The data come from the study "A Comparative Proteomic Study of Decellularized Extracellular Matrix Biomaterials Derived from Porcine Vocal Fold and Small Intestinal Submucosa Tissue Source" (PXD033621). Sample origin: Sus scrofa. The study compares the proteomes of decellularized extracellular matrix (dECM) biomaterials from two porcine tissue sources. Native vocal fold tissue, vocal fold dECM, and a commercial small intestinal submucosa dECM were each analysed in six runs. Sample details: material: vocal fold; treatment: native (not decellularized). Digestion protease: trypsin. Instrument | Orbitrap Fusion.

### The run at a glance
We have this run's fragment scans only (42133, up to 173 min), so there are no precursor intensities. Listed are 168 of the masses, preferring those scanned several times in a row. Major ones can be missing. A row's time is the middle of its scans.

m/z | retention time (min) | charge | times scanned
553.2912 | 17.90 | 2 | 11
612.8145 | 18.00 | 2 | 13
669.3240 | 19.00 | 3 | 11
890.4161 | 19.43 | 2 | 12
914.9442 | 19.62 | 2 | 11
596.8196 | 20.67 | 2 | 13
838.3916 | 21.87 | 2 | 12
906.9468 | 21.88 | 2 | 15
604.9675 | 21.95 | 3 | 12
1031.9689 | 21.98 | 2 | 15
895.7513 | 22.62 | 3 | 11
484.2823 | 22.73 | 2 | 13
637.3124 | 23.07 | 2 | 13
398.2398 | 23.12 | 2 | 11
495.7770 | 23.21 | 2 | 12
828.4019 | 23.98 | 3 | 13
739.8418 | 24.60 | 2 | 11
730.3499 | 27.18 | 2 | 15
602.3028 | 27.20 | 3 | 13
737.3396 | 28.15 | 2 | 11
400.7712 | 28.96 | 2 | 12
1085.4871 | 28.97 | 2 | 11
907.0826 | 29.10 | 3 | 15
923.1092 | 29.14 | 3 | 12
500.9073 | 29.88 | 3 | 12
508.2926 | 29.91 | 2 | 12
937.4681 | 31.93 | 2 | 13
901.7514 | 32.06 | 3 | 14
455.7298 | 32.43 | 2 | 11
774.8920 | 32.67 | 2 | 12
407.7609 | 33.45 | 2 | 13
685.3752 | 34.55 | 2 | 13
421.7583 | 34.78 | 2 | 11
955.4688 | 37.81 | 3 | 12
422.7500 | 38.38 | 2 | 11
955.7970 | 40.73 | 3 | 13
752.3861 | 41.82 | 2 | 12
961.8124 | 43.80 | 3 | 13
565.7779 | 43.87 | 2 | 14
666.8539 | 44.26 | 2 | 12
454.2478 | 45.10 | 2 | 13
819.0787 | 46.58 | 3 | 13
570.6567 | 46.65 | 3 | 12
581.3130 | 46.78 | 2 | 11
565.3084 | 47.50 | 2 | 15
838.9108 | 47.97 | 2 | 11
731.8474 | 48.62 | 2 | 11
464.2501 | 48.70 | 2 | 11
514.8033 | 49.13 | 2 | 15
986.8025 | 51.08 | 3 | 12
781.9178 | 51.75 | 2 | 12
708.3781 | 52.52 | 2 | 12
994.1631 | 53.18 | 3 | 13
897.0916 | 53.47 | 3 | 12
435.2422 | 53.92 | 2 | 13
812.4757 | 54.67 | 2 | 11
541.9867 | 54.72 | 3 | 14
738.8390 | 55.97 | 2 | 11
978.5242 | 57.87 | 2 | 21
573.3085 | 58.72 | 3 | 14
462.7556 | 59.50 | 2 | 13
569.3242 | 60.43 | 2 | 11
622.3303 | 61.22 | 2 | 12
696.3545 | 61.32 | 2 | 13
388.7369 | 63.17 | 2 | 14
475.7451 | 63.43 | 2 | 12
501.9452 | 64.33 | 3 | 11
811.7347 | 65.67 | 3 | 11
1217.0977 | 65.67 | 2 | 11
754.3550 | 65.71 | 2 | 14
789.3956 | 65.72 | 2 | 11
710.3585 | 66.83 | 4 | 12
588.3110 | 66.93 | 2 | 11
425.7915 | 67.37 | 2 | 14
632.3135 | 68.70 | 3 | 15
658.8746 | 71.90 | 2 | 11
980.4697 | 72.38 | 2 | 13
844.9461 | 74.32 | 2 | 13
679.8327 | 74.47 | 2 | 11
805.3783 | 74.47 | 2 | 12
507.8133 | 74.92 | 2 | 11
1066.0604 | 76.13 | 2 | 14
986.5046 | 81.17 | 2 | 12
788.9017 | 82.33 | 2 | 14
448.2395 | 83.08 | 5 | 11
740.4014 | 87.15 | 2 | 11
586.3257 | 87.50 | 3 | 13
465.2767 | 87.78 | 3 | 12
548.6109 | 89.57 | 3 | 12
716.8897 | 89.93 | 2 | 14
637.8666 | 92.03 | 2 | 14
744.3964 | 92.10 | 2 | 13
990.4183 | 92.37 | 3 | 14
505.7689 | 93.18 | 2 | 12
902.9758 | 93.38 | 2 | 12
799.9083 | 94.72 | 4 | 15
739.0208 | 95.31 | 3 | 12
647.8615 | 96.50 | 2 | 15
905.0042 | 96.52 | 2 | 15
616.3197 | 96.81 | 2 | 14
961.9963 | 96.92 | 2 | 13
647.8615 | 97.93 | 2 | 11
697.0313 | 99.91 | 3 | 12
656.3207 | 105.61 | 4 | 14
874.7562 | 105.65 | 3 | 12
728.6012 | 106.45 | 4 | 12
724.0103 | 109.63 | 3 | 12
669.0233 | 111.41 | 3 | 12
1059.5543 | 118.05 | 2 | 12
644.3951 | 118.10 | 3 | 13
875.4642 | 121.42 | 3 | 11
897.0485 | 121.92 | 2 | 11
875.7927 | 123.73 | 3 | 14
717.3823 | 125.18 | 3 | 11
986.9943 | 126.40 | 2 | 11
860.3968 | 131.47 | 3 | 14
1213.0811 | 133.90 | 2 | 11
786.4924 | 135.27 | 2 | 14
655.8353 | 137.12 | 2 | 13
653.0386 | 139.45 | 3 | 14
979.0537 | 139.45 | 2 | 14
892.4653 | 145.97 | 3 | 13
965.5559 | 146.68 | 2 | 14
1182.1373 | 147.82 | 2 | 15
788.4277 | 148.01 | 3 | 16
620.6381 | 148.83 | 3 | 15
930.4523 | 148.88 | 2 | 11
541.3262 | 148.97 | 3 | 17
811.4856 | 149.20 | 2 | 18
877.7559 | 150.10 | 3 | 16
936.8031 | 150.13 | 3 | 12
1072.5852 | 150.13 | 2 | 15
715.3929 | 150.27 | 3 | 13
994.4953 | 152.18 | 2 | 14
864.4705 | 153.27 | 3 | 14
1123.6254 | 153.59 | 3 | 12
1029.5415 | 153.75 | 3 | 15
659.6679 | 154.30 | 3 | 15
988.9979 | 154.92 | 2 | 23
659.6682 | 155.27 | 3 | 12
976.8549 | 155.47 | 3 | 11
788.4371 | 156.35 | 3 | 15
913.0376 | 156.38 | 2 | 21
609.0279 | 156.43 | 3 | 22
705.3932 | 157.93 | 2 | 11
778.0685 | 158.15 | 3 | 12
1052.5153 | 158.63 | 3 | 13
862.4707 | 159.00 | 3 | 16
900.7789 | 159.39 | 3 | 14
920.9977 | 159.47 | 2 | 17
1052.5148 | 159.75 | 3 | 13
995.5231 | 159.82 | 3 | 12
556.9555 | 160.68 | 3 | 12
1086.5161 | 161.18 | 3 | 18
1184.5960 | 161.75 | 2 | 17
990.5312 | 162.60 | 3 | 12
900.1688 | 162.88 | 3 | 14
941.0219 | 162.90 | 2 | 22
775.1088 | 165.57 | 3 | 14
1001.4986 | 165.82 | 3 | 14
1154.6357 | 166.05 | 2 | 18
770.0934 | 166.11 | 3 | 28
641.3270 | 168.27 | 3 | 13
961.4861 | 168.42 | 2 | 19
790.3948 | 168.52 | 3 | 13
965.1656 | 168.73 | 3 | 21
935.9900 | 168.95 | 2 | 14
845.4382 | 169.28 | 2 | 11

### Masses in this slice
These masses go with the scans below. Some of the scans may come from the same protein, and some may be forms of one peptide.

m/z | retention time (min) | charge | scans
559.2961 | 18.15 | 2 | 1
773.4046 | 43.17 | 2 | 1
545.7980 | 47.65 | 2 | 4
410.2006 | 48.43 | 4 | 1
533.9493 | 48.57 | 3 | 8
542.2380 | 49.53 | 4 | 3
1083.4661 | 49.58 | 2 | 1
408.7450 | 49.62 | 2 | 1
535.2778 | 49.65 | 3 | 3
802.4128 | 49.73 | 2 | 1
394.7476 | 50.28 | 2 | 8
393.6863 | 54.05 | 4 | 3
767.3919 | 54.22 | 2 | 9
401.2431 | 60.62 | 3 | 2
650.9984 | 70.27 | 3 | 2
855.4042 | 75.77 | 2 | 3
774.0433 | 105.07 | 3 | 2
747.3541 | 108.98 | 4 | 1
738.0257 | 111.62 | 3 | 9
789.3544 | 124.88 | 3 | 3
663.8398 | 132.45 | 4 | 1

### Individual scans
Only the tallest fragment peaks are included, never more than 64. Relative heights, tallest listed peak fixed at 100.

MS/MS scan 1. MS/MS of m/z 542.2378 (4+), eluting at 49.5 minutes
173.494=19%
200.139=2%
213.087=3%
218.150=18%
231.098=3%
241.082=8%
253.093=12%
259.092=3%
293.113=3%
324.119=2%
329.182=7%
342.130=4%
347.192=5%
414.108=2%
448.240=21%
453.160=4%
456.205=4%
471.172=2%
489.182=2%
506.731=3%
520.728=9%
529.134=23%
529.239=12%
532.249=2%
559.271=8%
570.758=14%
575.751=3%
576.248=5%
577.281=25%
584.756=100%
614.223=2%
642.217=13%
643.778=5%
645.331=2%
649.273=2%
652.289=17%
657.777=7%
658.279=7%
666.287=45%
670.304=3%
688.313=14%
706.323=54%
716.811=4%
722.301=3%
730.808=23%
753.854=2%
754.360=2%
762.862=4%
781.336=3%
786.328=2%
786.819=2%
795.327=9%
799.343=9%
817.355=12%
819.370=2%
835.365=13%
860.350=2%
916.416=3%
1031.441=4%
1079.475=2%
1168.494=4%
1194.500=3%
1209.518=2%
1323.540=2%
Top hit: HDC(+58.01)DLLREQYEEETEAK 99%
Source protein: Myosin-7 (MYH7, P79293)
Ion assignments: b9^2+ 584.756, y6 706.323, b10^2+ 666.287, y5 577.281, b11^2+ 730.808, b4 529.134, y4 448.240, y2 218.150, y6-18 688.313, y7 835.365, b5 642.217, y7-18 817.355, b2 253.093, b8^2+ 520.728, b12^2+ 795.327, y5-18 559.271, internal-EE-18 241.082, b10-17^2+ 13C 658.279, y3-18 329.182, b10-17^2+ 657.777, y3 347.192, b9-17^2+ 576.248, b7^2+ 456.205, y12^2+ 762.862, b9 1168.494, b9-18^2+ 575.751, b11-17^2+ 722.301, internal-ET-18 213.087, internal-YE 293.113, internal-ET 231.098, internal-EE 259.092, b12-17^2+ 786.819, y2-18 200.139, y12-18^2+ 13C 754.360, a5 614.223, b12-18^2+ 786.328, b3 414.108, y12-18^2+ 753.854, internal-EEET 489.182

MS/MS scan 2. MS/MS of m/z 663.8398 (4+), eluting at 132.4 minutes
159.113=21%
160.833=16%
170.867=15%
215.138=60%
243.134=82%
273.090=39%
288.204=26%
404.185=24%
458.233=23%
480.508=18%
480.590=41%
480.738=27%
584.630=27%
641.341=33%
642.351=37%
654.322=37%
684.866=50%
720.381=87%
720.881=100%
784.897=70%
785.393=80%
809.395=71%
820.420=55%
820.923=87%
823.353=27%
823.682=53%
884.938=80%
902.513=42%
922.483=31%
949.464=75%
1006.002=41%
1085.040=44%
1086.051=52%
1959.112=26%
Top hit: LELQSALEEAEASLEHEEGK(+58.01)ILR 65%; or anything else 35%
Source protein: Myosin-7 (MYH7, P79293), if the peptide is right
Ion assignments: y12^2+ 13C 720.881, y12^2+ 720.381, y14^2+ 13C 820.923, b2 243.134, y13^2+ 13C 785.393, y15^2+ 884.938, y16^2+ 949.464, y13^2+ 784.897, a2 215.138, y14^2+ 820.420, y11^2+ 684.866, y19^2+ 1085.040, y12^3+ 480.590, y17^2+ 1006.002, b6 642.351, y10^2+ 641.341, y2 288.204

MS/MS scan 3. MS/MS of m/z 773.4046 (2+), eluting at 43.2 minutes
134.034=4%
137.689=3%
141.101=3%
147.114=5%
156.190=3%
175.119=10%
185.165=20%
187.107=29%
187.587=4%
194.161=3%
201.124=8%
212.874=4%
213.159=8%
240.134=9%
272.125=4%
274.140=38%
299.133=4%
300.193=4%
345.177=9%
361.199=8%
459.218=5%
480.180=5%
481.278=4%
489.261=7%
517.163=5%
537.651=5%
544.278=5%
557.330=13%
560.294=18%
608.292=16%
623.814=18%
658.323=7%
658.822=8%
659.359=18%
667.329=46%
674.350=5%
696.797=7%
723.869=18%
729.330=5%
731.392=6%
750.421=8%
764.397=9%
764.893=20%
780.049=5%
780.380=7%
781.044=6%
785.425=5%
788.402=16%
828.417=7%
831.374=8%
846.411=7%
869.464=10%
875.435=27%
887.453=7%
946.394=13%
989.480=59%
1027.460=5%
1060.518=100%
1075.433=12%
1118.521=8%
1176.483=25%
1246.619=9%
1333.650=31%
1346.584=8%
Top hit: VLSK(+58.01)ANSEVAQWR 75%; or anything else 25%
Source protein: Myosin-7 (MYH7, P79293), if the peptide is right
Ion assignments: y9 1060.518, y8 989.480, y11^2+ 667.329, internal-SK(+58.01) 274.140, y11 1333.650, y7 875.435, a2 185.165, precursor-17^2+ 764.893, y5 659.359, y10^2+ 623.814, y12^2+ 723.869, y4 560.294, y6 788.402, b5 557.330, y1 175.119, internal-SK(+58.01)A 345.177, y10 1246.619, precursor-18^2+ 764.397, b2 213.159, internal-LS 201.124, y11-17^2+ 658.822, y2 361.199, y3 489.261, y11-18^2+ 658.323, b8 887.453, internal-SK(+58.01)AN 459.218, b3 300.193

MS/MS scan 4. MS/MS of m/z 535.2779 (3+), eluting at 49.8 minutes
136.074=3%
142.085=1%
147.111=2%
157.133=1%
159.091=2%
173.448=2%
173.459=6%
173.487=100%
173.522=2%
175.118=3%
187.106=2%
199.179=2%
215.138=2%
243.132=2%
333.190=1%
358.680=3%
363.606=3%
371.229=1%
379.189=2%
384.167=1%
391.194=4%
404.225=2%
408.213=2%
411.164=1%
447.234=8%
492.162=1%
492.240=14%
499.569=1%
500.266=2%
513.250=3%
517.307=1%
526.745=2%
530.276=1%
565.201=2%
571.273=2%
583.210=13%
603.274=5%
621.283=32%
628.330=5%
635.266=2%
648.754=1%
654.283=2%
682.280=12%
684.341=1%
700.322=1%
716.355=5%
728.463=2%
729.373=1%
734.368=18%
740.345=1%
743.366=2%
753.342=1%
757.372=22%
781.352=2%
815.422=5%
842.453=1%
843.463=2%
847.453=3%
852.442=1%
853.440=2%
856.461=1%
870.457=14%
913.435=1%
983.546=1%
Top hit: K(+58.01)LAEQELIETSER 75%; or anything else 25%
Source protein: Myosin-7 (MYH7, P79293), if the peptide is right
Ion assignments: y5 621.283, b6 757.372, y6 734.368, b7 870.457, y4 492.240, b5 628.330, y6-18 716.355, y5-18 603.274, y3 391.194, y1 175.118, y6-18^2+ 358.680, y7 847.453, b6^2+ 379.189, internal-EL 243.132, internal-EL-28 215.138, b7-18 852.442, b2-17^2+ 142.085, b3 371.229, b8 983.546, a6 729.373, b6-17 740.345

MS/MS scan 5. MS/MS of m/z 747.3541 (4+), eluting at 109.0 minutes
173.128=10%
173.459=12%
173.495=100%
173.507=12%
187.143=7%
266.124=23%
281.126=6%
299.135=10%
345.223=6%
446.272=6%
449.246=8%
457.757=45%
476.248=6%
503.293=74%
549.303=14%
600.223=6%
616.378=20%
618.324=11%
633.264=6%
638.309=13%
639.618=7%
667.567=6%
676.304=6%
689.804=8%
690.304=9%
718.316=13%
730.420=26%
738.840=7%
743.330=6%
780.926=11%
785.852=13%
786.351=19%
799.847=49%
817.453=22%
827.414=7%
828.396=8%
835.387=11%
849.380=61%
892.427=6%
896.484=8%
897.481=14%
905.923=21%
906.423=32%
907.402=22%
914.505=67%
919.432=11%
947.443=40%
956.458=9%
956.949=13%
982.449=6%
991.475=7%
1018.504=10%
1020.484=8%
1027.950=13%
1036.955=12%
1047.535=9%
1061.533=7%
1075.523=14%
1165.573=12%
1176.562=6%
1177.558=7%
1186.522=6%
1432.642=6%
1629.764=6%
Top hit: no reliable match

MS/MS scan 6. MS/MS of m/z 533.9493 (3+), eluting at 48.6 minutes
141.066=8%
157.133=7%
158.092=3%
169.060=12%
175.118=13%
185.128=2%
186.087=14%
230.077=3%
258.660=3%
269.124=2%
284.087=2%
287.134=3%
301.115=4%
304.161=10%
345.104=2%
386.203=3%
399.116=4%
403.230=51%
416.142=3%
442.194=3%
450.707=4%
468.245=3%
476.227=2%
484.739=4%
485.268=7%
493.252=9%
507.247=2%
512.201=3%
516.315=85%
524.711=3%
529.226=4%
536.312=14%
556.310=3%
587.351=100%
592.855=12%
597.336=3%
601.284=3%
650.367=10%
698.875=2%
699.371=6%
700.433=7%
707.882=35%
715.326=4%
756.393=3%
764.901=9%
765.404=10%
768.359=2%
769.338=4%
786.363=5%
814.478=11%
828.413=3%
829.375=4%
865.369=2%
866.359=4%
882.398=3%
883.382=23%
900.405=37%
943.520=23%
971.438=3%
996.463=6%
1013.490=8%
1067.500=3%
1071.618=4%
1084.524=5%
Top hit: ANDDLKENIAIVER 99%
Source protein: Myosin-7 (MYH7, P79293)
Ion assignments: y5 587.351, y4 516.315, y3 403.230, b8 900.405, y12^2+ 707.882, y8 943.520, b8-17 883.382, y9^2+ 536.312, b2 186.087, y1 175.118, y10^2+ 592.855, b2-17 169.060, y7 814.478, y11^2+ 650.367, y2 304.161, y13^2+ 13C 765.404, y13^2+ 764.901, b9 1013.490, y6 700.433, internal-LKEN 485.268, internal-IA-28 157.133, y12-17^2+ 699.371, b9-17 996.463, b10 1084.524, b7 786.363, b5 529.226, y9 1071.618, b3 301.115, b7-17 769.338, b8^2+ 450.707, b4-17 399.116, y4^2+ 258.660, b5-17 512.201, b4 416.142, y2-17 287.134, b10-17 1067.500, y13-17^2+ 756.393, internal-ND 230.077, b8-17^2+ 442.194, b8-18 882.398, y3-17 386.203, a2 158.092, internal-NDD 345.104, b3-17 284.087, y12-18^2+ 698.875, b7-18 768.359, internal-IA 185.128, b9^2+ 507.247

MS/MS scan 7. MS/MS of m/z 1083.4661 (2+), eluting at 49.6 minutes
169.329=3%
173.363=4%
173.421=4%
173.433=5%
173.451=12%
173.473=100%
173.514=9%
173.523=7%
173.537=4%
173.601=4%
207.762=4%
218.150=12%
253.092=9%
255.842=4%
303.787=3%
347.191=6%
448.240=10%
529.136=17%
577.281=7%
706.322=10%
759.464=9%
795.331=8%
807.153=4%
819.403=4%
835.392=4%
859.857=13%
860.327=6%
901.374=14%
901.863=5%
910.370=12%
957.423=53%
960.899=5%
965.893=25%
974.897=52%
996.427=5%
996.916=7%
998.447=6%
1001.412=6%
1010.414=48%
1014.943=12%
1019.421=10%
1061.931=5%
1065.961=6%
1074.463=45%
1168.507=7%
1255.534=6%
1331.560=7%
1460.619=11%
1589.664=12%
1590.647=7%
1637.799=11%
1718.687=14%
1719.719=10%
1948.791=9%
The same neutral mass as scan 1, at another charge and at about the same time. Shared peaks include that scan's b4, b9, b12^2+, y2, y3, y4, y5 and y6.
Top hit: HDC(+58.01)DLLREQYEEETEAK 99%
Source protein: Myosin-7 (MYH7, P79293)
Ion assignments: y15^2+ 957.423, b15^2+ 974.897, b16^2+ 1010.414, precursor-18^2+ 1074.463, b15-18^2+ 965.893, b4 529.136, b13 1718.687, b14-18^2+ 901.374, b13^2+ 859.857, y2 218.150, b14^2+ 910.370, y16^2+ 1014.943, b12 1589.664, b11 1460.619, y13 1637.799, y4 448.240, y6 706.322, b2 253.092, b15 1948.791, b12^2+ 795.331, b9 1168.507, y5 577.281, b10 1331.560, y3 347.191, y8 998.447, y10 1255.534, b16-18^2+ 1001.412, b14-17^2+ 901.863, y13^2+ 819.403

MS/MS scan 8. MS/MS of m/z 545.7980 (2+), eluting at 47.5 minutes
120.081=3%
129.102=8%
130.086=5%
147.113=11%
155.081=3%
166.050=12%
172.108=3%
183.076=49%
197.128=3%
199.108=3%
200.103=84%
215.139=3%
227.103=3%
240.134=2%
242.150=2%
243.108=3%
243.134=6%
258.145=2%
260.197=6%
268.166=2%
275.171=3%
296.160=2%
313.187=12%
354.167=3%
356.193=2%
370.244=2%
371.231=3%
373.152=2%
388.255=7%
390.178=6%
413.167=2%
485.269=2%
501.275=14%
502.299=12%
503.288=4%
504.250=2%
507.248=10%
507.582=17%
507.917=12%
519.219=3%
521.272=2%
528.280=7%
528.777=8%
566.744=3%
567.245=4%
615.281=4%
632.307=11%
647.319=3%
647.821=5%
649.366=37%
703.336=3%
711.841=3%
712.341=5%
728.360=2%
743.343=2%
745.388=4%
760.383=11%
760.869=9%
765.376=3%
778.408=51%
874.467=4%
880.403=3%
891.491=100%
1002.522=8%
Top hit: AQLEFNQIK 99%
Source protein: Myosin-7 (MYH7, P79293)
Ion assignments: y7 891.491, b2 200.103, y6 778.408, b2-17 183.076, y5 649.366, y8-18^2+ 501.275, y4 502.299, b3 313.187, y1 147.113, y1-18 129.102, y8-17 1002.522, y3 388.255, internal-FNQ 390.178, internal-LE 243.134, y2 260.197, y1-17 130.086, y7-17 874.467, internal-EFNQ 519.219, b6 703.336, internal-LE-28 215.139, F immonium 120.081, a2 172.108, y3-17 371.231, internal-NQ 243.108, y4-17 485.269, internal-NQI 356.193, b3-17 296.160, internal-QL 242.150, y3-18 370.244

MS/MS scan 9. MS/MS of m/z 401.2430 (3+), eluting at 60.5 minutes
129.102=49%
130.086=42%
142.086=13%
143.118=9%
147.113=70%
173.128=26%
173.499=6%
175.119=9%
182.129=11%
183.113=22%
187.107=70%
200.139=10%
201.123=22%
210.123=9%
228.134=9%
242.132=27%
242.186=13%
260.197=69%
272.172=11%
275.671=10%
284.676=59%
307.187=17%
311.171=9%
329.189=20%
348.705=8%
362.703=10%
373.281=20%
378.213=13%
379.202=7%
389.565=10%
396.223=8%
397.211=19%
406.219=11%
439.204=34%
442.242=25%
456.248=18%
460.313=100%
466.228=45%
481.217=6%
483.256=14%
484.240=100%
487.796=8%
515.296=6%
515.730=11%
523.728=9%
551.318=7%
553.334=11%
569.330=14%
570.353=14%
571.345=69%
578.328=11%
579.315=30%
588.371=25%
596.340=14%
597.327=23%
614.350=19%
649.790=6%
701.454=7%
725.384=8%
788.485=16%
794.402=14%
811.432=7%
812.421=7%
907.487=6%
Top hit: QVK(+58.01)SLQSLLK 75%; or anything else 25%
Source protein: Myosin-7 (MYH7, P79293), if the peptide is right
Ion assignments: y4 460.313, b4-17 484.240, y1 147.113, y2 260.197, y5-17 571.345, y1-18 129.102, y1-17 130.086, b4-18^2+ 242.132, internal-SL-28 173.128, y5 588.371, b5-17 597.327, internal-SL 201.123, internal-SL-18 183.113, y3 373.281, b3-17 397.211, b5 614.350, y7 788.485, b5-18 596.340, b4-18 483.256, y2-18 242.186, b7-18^2+ 406.219, b6-18^2+ 362.703, a2 200.139, b2 228.134, b2-18 210.123, b3-18 396.223, y8^2+ 487.796, b6-17 725.384, b7-17 812.421, y6 701.454, b7-18 811.432

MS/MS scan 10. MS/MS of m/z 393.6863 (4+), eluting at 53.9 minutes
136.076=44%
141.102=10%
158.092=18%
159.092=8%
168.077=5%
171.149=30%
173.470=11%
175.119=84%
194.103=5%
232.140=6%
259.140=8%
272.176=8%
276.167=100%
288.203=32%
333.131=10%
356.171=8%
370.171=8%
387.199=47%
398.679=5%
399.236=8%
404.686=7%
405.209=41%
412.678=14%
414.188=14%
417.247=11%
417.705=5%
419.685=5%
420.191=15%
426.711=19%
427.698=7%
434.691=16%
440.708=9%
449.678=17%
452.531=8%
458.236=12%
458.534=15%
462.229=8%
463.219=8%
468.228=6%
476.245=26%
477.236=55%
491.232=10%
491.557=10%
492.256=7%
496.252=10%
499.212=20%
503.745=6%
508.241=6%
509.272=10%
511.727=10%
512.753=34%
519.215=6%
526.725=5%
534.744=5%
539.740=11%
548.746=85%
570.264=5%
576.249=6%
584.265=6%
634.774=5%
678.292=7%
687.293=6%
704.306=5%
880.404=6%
Top hit: VVDSLQTSLDAETR with a calcium ion in place of two protons (+37.947 Da); the site is not settled 40%; or anything else 60%
Source protein: Myosin-7 (MYH7, P79293), if the peptide is right
Ion assignments: y2 276.167, y1 175.119, y3-18 387.199, y3 405.209, a2 171.149, y4 476.245, y1-17 158.092, y4-18 458.236, y2-17 259.140, y12-18^2+ 678.292, y12^2+ 687.293, y3-18^2+ 194.103

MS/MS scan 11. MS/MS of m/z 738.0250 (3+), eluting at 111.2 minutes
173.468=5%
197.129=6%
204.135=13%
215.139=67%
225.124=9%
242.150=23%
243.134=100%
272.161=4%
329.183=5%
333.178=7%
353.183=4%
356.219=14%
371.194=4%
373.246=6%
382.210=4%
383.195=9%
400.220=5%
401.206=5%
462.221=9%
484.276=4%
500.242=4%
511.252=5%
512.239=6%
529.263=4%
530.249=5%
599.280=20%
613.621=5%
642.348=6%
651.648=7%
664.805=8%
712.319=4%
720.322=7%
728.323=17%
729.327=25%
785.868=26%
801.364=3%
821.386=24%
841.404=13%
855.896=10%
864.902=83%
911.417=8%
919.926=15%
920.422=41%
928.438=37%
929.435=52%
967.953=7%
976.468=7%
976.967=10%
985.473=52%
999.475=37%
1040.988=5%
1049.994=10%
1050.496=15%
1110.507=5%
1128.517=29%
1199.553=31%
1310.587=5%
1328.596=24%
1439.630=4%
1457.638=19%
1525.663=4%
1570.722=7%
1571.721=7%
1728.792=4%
Top hit: LELQSALEEAEASLEHEEGK 99%
Source protein: Myosin-7 (MYH7, P79293)
Ion assignments: b2 243.134, y16^2+ 864.902, a2 215.139, y18^2+ 985.473, y17-17^2+ 920.422, y8 928.438, y9 999.475, y11 1199.553, y10 1128.517, y14^2+ 785.868, y13^2+ 729.327, y12 1328.596, y15^2+ 821.386, internal-LQ 242.150, y5 599.280, y13 1457.638, y6 728.323, y17-18^2+ 919.926, y19^2+ 13C 1050.496, b3 356.219, y7 841.404, y2 204.135, y16-18^2+ 855.896, y19^2+ 1049.994, y18-17^2+ 976.967, b2-18 225.124, y4 462.221, y12^2+ 664.805, y8-17 911.417, y3 333.178, y13-18^2+ 720.322, y18-18^2+ 976.468, y14 13C 1571.721, y14 1570.722, b6 642.348, y10-18 1110.507, internal-SALE 401.206, y12-18 1310.587, internal-LQSA 400.220, internal-LQS 329.183, y19-18^2+ 1040.988, b4 484.276, internal-SAL 272.161, internal-ELQ-18 353.183, y16 1728.792, internal-ELQ 371.194, y9^2+ 500.242, y13-18 1439.630

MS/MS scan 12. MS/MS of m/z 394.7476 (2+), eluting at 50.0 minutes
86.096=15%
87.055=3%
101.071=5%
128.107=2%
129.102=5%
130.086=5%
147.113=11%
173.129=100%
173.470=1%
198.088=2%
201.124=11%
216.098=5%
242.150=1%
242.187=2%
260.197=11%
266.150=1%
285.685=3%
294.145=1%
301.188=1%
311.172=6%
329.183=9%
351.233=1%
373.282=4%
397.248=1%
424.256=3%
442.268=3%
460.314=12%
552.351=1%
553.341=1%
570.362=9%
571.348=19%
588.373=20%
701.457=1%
Top hit: SLQSLLK 99%
Source protein: Myosin-7 (MYH7, P79293)
Ion assignments: a2 173.129, y5 588.373, y5-17 571.348, L/I immonium 86.096, y4 460.314, b2 201.124, y1 147.113, y2 260.197, b3 329.183, y5-18 570.362, b3-18 311.172, y1-18 129.102, Q immonium 101.071, y1-17 130.086, internal-QS 216.098, y3 373.282, internal-LQSL 442.268, y5-18^2+ 285.685, internal-QS-18 198.088, y2-18 242.187, internal-LQ 242.150, y6 701.457, a3 301.188, y6^2+ 351.233

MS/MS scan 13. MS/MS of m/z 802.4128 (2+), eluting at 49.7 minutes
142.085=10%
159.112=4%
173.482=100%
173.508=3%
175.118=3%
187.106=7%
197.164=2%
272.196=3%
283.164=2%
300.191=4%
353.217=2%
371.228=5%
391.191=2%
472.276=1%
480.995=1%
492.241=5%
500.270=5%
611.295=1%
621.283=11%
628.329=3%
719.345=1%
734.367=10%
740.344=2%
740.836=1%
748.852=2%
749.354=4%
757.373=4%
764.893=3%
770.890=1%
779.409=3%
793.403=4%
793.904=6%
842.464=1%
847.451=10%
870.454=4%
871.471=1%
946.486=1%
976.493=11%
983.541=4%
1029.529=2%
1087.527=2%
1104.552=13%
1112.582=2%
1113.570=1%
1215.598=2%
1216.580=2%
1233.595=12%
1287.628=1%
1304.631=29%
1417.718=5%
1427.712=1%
Top hit: K(+58.01)LAEQELIETSER 75%; or anything else 25%
Source protein: Myosin-7 (MYH7, P79293), if the peptide is right
Ion assignments: y11 1304.631, y9 1104.552, y10 1233.595, y8 976.493, y5 621.283, y7 847.451, y6 734.367, precursor-17^2+ 793.904, y4 492.241, y12 1417.718, b3 371.228, b4 500.270, b6 757.373, a1 159.112, b7 870.454, precursor-18^2+ 793.403, b2 300.191, b8 983.541, y1 175.118, b5 628.329, a2 272.196, y9-17 1087.527, y3 391.191, b9 1112.582, b6-17 740.344, b3-18 353.217, b2-17 283.164, a4 472.276, a7 842.464

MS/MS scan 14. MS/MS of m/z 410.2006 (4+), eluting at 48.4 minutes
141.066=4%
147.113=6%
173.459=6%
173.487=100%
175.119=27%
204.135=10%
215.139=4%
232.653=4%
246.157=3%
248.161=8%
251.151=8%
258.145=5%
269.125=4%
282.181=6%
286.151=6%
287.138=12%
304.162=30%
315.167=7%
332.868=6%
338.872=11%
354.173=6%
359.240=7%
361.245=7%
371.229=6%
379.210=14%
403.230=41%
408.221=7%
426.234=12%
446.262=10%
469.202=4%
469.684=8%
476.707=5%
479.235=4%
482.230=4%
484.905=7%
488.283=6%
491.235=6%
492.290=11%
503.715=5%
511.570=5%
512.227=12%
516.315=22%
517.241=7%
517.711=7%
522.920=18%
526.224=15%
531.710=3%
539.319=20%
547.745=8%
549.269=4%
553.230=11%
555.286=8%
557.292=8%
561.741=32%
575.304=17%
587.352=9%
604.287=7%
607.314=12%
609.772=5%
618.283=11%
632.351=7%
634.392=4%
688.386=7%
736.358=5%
Against scan 6, this peptide measures about 37.95 Da heavier. Shared peaks include scan 6's y1, y2, y3, y4 and y5. Moved by the same mass, divided by the ion's charge: that scan's b8^2+ to 469.684, b9^2+ to 526.224, y9^2+ to 555.286.
Top hit: ANDDLKENIAIVER + a calcium ion in place of two protons (+37.947 Da) (site open) 90%
Source protein: Myosin-7 (MYH7, P79293)
Ion assignments: y3 403.230, b10^2+ 561.741, y2 304.162, y1 175.119, y4 516.315, y13^3+ 522.920, b9^2+ 526.224, y2-17 287.138, b11^2+ 618.283, b10-17^2+ 553.230, y5 587.352, y9^2+ 555.286, b8^2+ 469.684, y10^3+ 408.221, b9-17^2+ 517.711, y12^3+ 484.905, y8^2+ 491.235, y2-18 286.151, b11-17^2+ 609.772, y8-18^2+ 482.230

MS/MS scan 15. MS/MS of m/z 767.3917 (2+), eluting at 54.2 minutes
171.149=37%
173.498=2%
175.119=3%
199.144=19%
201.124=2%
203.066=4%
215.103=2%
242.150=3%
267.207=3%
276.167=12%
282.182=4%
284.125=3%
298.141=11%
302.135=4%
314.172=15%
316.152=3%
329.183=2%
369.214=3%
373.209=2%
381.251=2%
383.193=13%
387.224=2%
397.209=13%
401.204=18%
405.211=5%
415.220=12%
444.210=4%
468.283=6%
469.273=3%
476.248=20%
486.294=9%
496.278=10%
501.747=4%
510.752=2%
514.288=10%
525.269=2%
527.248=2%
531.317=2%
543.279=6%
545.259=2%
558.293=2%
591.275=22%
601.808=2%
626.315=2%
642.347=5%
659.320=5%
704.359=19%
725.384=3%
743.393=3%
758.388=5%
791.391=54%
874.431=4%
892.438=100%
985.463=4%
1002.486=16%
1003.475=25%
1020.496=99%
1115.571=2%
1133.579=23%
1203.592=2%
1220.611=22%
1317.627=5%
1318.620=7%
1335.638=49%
Top hit: VVDSLQTSLDAETR 99%
Source protein: Myosin-7 (MYH7, P79293)
Ion assignments: y8 892.438, y9 1020.496, y7 791.391, y12 1335.638, a2 171.149, y9-17 1003.475, y10 1133.579, y11 1220.611, y5 591.275, y4 476.248, y6 704.359, b2 199.144, b4 401.204, y9-18 1002.486, b3 314.172, b4-18 383.193, internal-VDSL 415.220, y2 276.167, internal-DSL-18 298.141, b5 514.288, b5-18 496.278, a5 486.294, y12-17 1318.620, y12-18^2+ 659.320, b6 642.347, y3 405.211, y12-18 1317.627, precursor-18^2+ 758.388, internal-DSLQ 444.210, internal-DS 203.066, internal-VDS 302.135, y8-18 874.431, y9-18^2+ 501.747, y1 175.119, b7 743.393, internal-DSL 316.152, internal-VDS-18 284.125, internal-LQ 242.150, b7-18 725.384, y11-17 1203.592, a4 373.209, internal-SL 201.124, internal-SLQ 329.183, internal-VD 215.103, y9^2+ 510.752, y10-18 1115.571, y10-18^2+ 558.293, y11-18^2+ 601.808

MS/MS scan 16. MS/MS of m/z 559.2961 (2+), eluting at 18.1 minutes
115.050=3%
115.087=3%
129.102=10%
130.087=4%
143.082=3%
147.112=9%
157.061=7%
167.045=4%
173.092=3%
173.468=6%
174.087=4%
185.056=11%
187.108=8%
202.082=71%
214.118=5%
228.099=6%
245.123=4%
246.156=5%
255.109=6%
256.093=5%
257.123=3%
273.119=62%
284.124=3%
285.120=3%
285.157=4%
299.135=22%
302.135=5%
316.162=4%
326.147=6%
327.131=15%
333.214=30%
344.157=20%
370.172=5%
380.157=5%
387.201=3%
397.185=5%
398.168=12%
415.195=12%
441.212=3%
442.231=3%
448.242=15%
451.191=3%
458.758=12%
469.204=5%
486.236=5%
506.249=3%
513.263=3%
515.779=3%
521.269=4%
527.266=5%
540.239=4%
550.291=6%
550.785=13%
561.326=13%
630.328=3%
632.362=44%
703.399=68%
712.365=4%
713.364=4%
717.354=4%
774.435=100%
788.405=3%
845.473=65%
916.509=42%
Top hit: SNAAAAALDK(+58.01)K 75%; or anything else 25%
Source protein: Myosin-7 (MYH7, P79293), if the peptide is right
Ion assignments: y7 774.435, b2 202.082, y6 703.399, y8 845.473, b3 273.119, y5 632.362, y9 916.509, y2 333.214, b4 344.157, b4-17 327.131, y3 448.242, y4 561.326, precursor-17^2+ 550.785, b5-17 398.168, y9^2+ 458.758, b5 415.195, b2-17 185.056, y1-18 129.102, y1 147.112, precursor-18^2+ 550.291, b4-18 326.147, b3-18 255.109, internal-AAA 214.118, b6 486.236, b5-18 397.185, b3-17 256.093, internal-DK(+58.01) 302.135, b6-17 469.204, y1-17 130.087, b7-17 540.239, a2 174.087, a4 316.162, a3 245.123, internal-AAAA 285.157, y10^2+ 515.779, internal-AA 143.082, a5 387.201, internal-NAA 257.123, internal-AA-28 115.087

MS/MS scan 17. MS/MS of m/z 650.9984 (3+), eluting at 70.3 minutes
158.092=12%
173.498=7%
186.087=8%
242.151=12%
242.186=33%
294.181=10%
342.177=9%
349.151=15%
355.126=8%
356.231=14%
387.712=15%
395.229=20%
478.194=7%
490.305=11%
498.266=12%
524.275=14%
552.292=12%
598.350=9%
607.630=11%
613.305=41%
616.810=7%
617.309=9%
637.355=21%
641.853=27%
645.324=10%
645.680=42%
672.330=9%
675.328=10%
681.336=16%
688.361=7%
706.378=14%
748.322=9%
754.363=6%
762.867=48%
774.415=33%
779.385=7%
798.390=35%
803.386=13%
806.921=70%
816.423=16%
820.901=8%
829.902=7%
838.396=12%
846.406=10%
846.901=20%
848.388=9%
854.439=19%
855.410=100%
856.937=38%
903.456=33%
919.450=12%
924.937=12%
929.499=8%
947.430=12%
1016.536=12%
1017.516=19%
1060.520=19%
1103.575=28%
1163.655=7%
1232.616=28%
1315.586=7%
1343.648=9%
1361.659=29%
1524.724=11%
Top hit: LKNAYEESLEHLETFK 99%
Source protein: Myosin-7 (MYH7, P79293)
Ion assignments: y14^2+ 855.410, y12^2+ 762.867, y15^3+ 613.305, y13^2+ 798.390, y7 903.456, b2 242.186, y6 774.415, y11 1361.659, y10 1232.616, y9 1103.575, y5 637.355, y3 395.229, y14-17^2+ 846.901, y11^2+ 681.336, internal-NAY 349.151, y6^2+ 387.712, b3 356.231, y4 524.275, y8 1016.536, internal-NA-28 158.092, y9^2+ 552.292, y15^2+ 919.450, y12 1524.724, precursor-17^3+ 645.324, y14-18^2+ 846.406, y2 294.181, y11-18^2+ 672.330, y10^2+ 13C 617.309, y11-18 1343.648, b14-17^2+ 820.901, internal-NA 186.087, y10^2+ 616.810, internal-NAYE 478.194, y12-17^2+ 754.363

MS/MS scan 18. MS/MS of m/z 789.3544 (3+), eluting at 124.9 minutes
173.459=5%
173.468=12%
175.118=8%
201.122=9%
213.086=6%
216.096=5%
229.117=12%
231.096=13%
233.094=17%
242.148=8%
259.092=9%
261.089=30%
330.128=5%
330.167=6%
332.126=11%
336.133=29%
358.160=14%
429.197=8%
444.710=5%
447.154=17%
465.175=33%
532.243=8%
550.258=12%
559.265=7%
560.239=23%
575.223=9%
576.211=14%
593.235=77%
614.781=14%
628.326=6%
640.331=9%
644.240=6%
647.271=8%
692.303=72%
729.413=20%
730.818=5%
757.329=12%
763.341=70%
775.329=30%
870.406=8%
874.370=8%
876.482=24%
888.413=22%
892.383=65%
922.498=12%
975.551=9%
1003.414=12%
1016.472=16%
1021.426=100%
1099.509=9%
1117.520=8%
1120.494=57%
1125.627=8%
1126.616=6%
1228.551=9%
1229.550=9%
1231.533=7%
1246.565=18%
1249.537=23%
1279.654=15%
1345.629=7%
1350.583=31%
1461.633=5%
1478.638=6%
Top hit: MEADLSQLQTEVEEAVQEC(+58.01)R 99%
Source protein: Myosin-7 (MYH7, P79293)
Ion assignments: y8 1021.426, y4 593.235, y5 692.303, y6 763.341, y7 892.383, y9 1120.494, y3 465.175, y11 1350.583, b7 775.329, b2 261.089, y2 336.133, y10 1249.537, b5 560.239, b8 888.413, b11 1246.565, b4 447.154, y3^2+ 233.094, b9 1016.472, y4-17 576.211, internal-EVE 358.160, internal-TE 231.096, internal-DL 229.117, y8-18 1003.414, b3 332.126, b11-18 13C 1229.550, b11-18 1228.551, b10-18 1099.509, y4-18 575.223, internal-LS 201.122, internal-EE 259.092, y1 175.118, b10 1117.520, b6 647.271, internal-EADL 429.197, b8-18 870.406, internal-QL 242.148, a5 532.243, y7-18 874.370, b12 1345.629, y10-18 1231.533, y12 1478.638, internal-TE-18 213.086, internal-TEV 330.167, internal-SQ 216.096, internal-EEA 330.128, y12-18^2+ 730.818

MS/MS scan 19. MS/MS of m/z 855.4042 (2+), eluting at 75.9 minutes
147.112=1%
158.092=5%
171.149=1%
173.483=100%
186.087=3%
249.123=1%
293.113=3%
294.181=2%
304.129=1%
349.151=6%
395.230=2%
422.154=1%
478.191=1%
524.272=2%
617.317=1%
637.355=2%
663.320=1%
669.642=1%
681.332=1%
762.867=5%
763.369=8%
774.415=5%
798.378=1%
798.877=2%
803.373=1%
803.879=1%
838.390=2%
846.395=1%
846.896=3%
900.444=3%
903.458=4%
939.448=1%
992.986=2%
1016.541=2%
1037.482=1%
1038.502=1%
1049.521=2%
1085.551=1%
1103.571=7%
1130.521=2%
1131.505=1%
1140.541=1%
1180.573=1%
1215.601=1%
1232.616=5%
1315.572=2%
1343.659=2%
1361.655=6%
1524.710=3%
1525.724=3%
Relative to scan 17, the neutral mass is about 241.18 Da lighter. Recurring here: scan 17's y8, y9, y10, y11, y11^2+, y12, y12^2+ and y13^2+.
Top hit: NAYEESLEHLETFK 99%
Source protein: Myosin-7 (MYH7, P79293)
Ion assignments: y12^2+ 13C 763.369, y9 1103.571, y11 1361.655, b3 349.151, y12^2+ 762.867, y10 1232.616, y6 774.415, a2 158.092, y7 903.458, b2 186.087, precursor-17^2+ 846.896, y12 13C 1525.724, y12 1524.710, y3 395.230, y8 1016.541, y4 524.272, y2 294.181, y5 637.355, b11 1315.572, y13^2+ 13C 798.877, y11-18 1343.659, y13^2+ 798.378, y9-18 1085.551, y10-17 1215.601, y11^2+ 681.332, precursor-18^2+ 846.395, y1 147.112, internal-YEE 422.154, b4 478.191

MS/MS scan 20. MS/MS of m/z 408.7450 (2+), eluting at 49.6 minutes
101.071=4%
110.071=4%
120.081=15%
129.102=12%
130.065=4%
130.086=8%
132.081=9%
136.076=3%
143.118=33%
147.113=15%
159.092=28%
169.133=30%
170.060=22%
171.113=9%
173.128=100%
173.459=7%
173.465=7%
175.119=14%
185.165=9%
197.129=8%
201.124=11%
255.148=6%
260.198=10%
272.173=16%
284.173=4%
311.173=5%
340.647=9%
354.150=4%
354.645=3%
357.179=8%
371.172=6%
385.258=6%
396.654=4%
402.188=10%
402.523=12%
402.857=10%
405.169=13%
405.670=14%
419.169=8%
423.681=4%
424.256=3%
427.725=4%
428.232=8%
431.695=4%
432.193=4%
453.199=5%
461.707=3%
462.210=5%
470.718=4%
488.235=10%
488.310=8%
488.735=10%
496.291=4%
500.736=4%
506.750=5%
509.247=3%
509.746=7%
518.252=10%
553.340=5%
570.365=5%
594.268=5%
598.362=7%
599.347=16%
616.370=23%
Compared with scan 12, the neutral mass is about 27.99 Da heavier. Shared peaks include that scan's b2, y1 and y2. Shifted by that mass: scan 12's y4 to 488.310, y5 to 616.370.
Top hit: SLQS(+27.99)LLK 90%
Source protein: Myosin-7 (MYH7, P79293)
Ion assignments: a2 173.128, y5 616.370, y5-17 599.347, y1 147.113, y1-18 129.102, b2 201.124, y2 260.198, y4 488.310, internal-LQS(+27.99) 357.179, y1-17 130.086, y5-18 598.362, b3-18 311.173, Q immonium 101.071

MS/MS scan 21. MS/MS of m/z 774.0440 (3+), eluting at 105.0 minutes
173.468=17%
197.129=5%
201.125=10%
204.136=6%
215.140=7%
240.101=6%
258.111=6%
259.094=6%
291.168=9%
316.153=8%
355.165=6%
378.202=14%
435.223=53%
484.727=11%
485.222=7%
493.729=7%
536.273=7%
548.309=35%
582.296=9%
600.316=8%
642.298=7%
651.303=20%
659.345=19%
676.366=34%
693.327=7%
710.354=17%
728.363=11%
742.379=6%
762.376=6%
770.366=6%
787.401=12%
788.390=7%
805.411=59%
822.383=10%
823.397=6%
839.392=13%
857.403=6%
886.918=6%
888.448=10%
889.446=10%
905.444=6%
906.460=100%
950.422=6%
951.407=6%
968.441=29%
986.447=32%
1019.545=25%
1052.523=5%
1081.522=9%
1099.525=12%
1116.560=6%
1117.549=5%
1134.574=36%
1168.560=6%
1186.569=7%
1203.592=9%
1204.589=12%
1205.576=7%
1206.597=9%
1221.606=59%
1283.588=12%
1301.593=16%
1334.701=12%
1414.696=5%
Top hit: EN(+0.98)KNLQEEISDLTEQLGSSGK 80%; or ENKN(+0.98)LQEEISDLTEQLGSSGK 15%
Source protein: Myosin-7 (MYH7, P79293)
Ion assignments, taking the likeliest candidate: y9 906.460, y12 1221.606, y8 805.411, y5 435.223, y11 1134.574, y6 548.309, y7 676.366, b8 986.447, b8-18 968.441, y10 1019.545, b11^2+ 651.303, y7-17 659.345, b6-18 710.354, b11 1301.593, y4 378.202, b7-18 839.392, y12-17 1204.589, y13 1334.701, b11-18 1283.588, y8-18 787.401, b6 728.363, b8-18^2+ 484.727, internal-IS 201.125, y9-18 13C 889.446, y9-18 888.448, b5-18 582.296, b9-18 1081.522, y3 291.168, y12-18 1203.592, internal-ISD 316.153, internal-LT 215.140, b11-18^2+ 642.298, y8-17 788.390, b10 1186.569, b8^2+ 493.729, b7 857.403, b10-18 1168.560, b3-18 355.165, b15^2+ 886.918, internal-QE-18 240.101, y2 204.136, internal-EE 259.094, internal-QE 258.111, y11-18 1116.560, internal-LT-18 197.129, y11-17 1117.549

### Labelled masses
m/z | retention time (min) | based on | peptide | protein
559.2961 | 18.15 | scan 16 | SNAAAAALDK(+58.01)K (uncertain) | MYH7, if the peptide is right
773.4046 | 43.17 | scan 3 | VLSK(+58.01)ANSEVAQWR (uncertain) | MYH7, if the peptide is right
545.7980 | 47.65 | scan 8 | AQLEFNQIK | MYH7
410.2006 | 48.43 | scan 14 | ANDDLKENIAIVER with a calcium ion in place of two protons (+37.947 Da) (unlocalised) | MYH7
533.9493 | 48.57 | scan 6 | ANDDLKENIAIVER | MYH7
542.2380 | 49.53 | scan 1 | HDC(+58.01)DLLREQYEEETEAK | MYH7
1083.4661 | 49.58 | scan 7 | HDC(+58.01)DLLREQYEEETEAK | MYH7
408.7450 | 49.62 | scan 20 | SLQS(+27.99)LLK | MYH7
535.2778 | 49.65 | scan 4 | K(+58.01)LAEQELIETSER (uncertain) | MYH7, if the peptide is right
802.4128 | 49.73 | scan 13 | K(+58.01)LAEQELIETSER (uncertain) | MYH7, if the peptide is right
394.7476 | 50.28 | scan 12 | SLQSLLK | MYH7
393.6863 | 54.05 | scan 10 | VVDSLQTSLDAETR + a calcium ion in place of two protons (+37.947 Da) (site open) (only a guess) | MYH7, if the peptide is right
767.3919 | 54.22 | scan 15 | VVDSLQTSLDAETR | MYH7
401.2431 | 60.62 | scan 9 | QVK(+58.01)SLQSLLK (uncertain) | MYH7, if the peptide is right
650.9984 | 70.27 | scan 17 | LKNAYEESLEHLETFK | MYH7
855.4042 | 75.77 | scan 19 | NAYEESLEHLETFK | MYH7
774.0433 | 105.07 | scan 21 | EN(+0.98)KNLQEEISDLTEQLGSSGK (site uncertain) | MYH7
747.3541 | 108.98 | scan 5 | no label | -
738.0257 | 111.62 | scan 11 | LELQSALEEAEASLEHEEGK | MYH7
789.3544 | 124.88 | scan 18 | MEADLSQLQTEVEEAVQEC(+58.01)R | MYH7
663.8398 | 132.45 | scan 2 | LELQSALEEAEASLEHEEGK(+58.01)ILR (uncertain) | MYH7, if the peptide is right

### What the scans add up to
- Scans 1, 6, 7, 8, 11, 12, 14, 15, 17, 18, 19, 20 and 21: 10 peptides of Myosin-7 (MYH7, P79293). These scans cover residues 1338-1354, 1484-1499, 1501-1521, 1538-1557, 1561-1569, 1593-1606, 1645-1651, 1663-1676 and 1730-1749 of its 1935 residues. Scans 2, 3, 4, 9, 10, 13 and 16 may belong here too.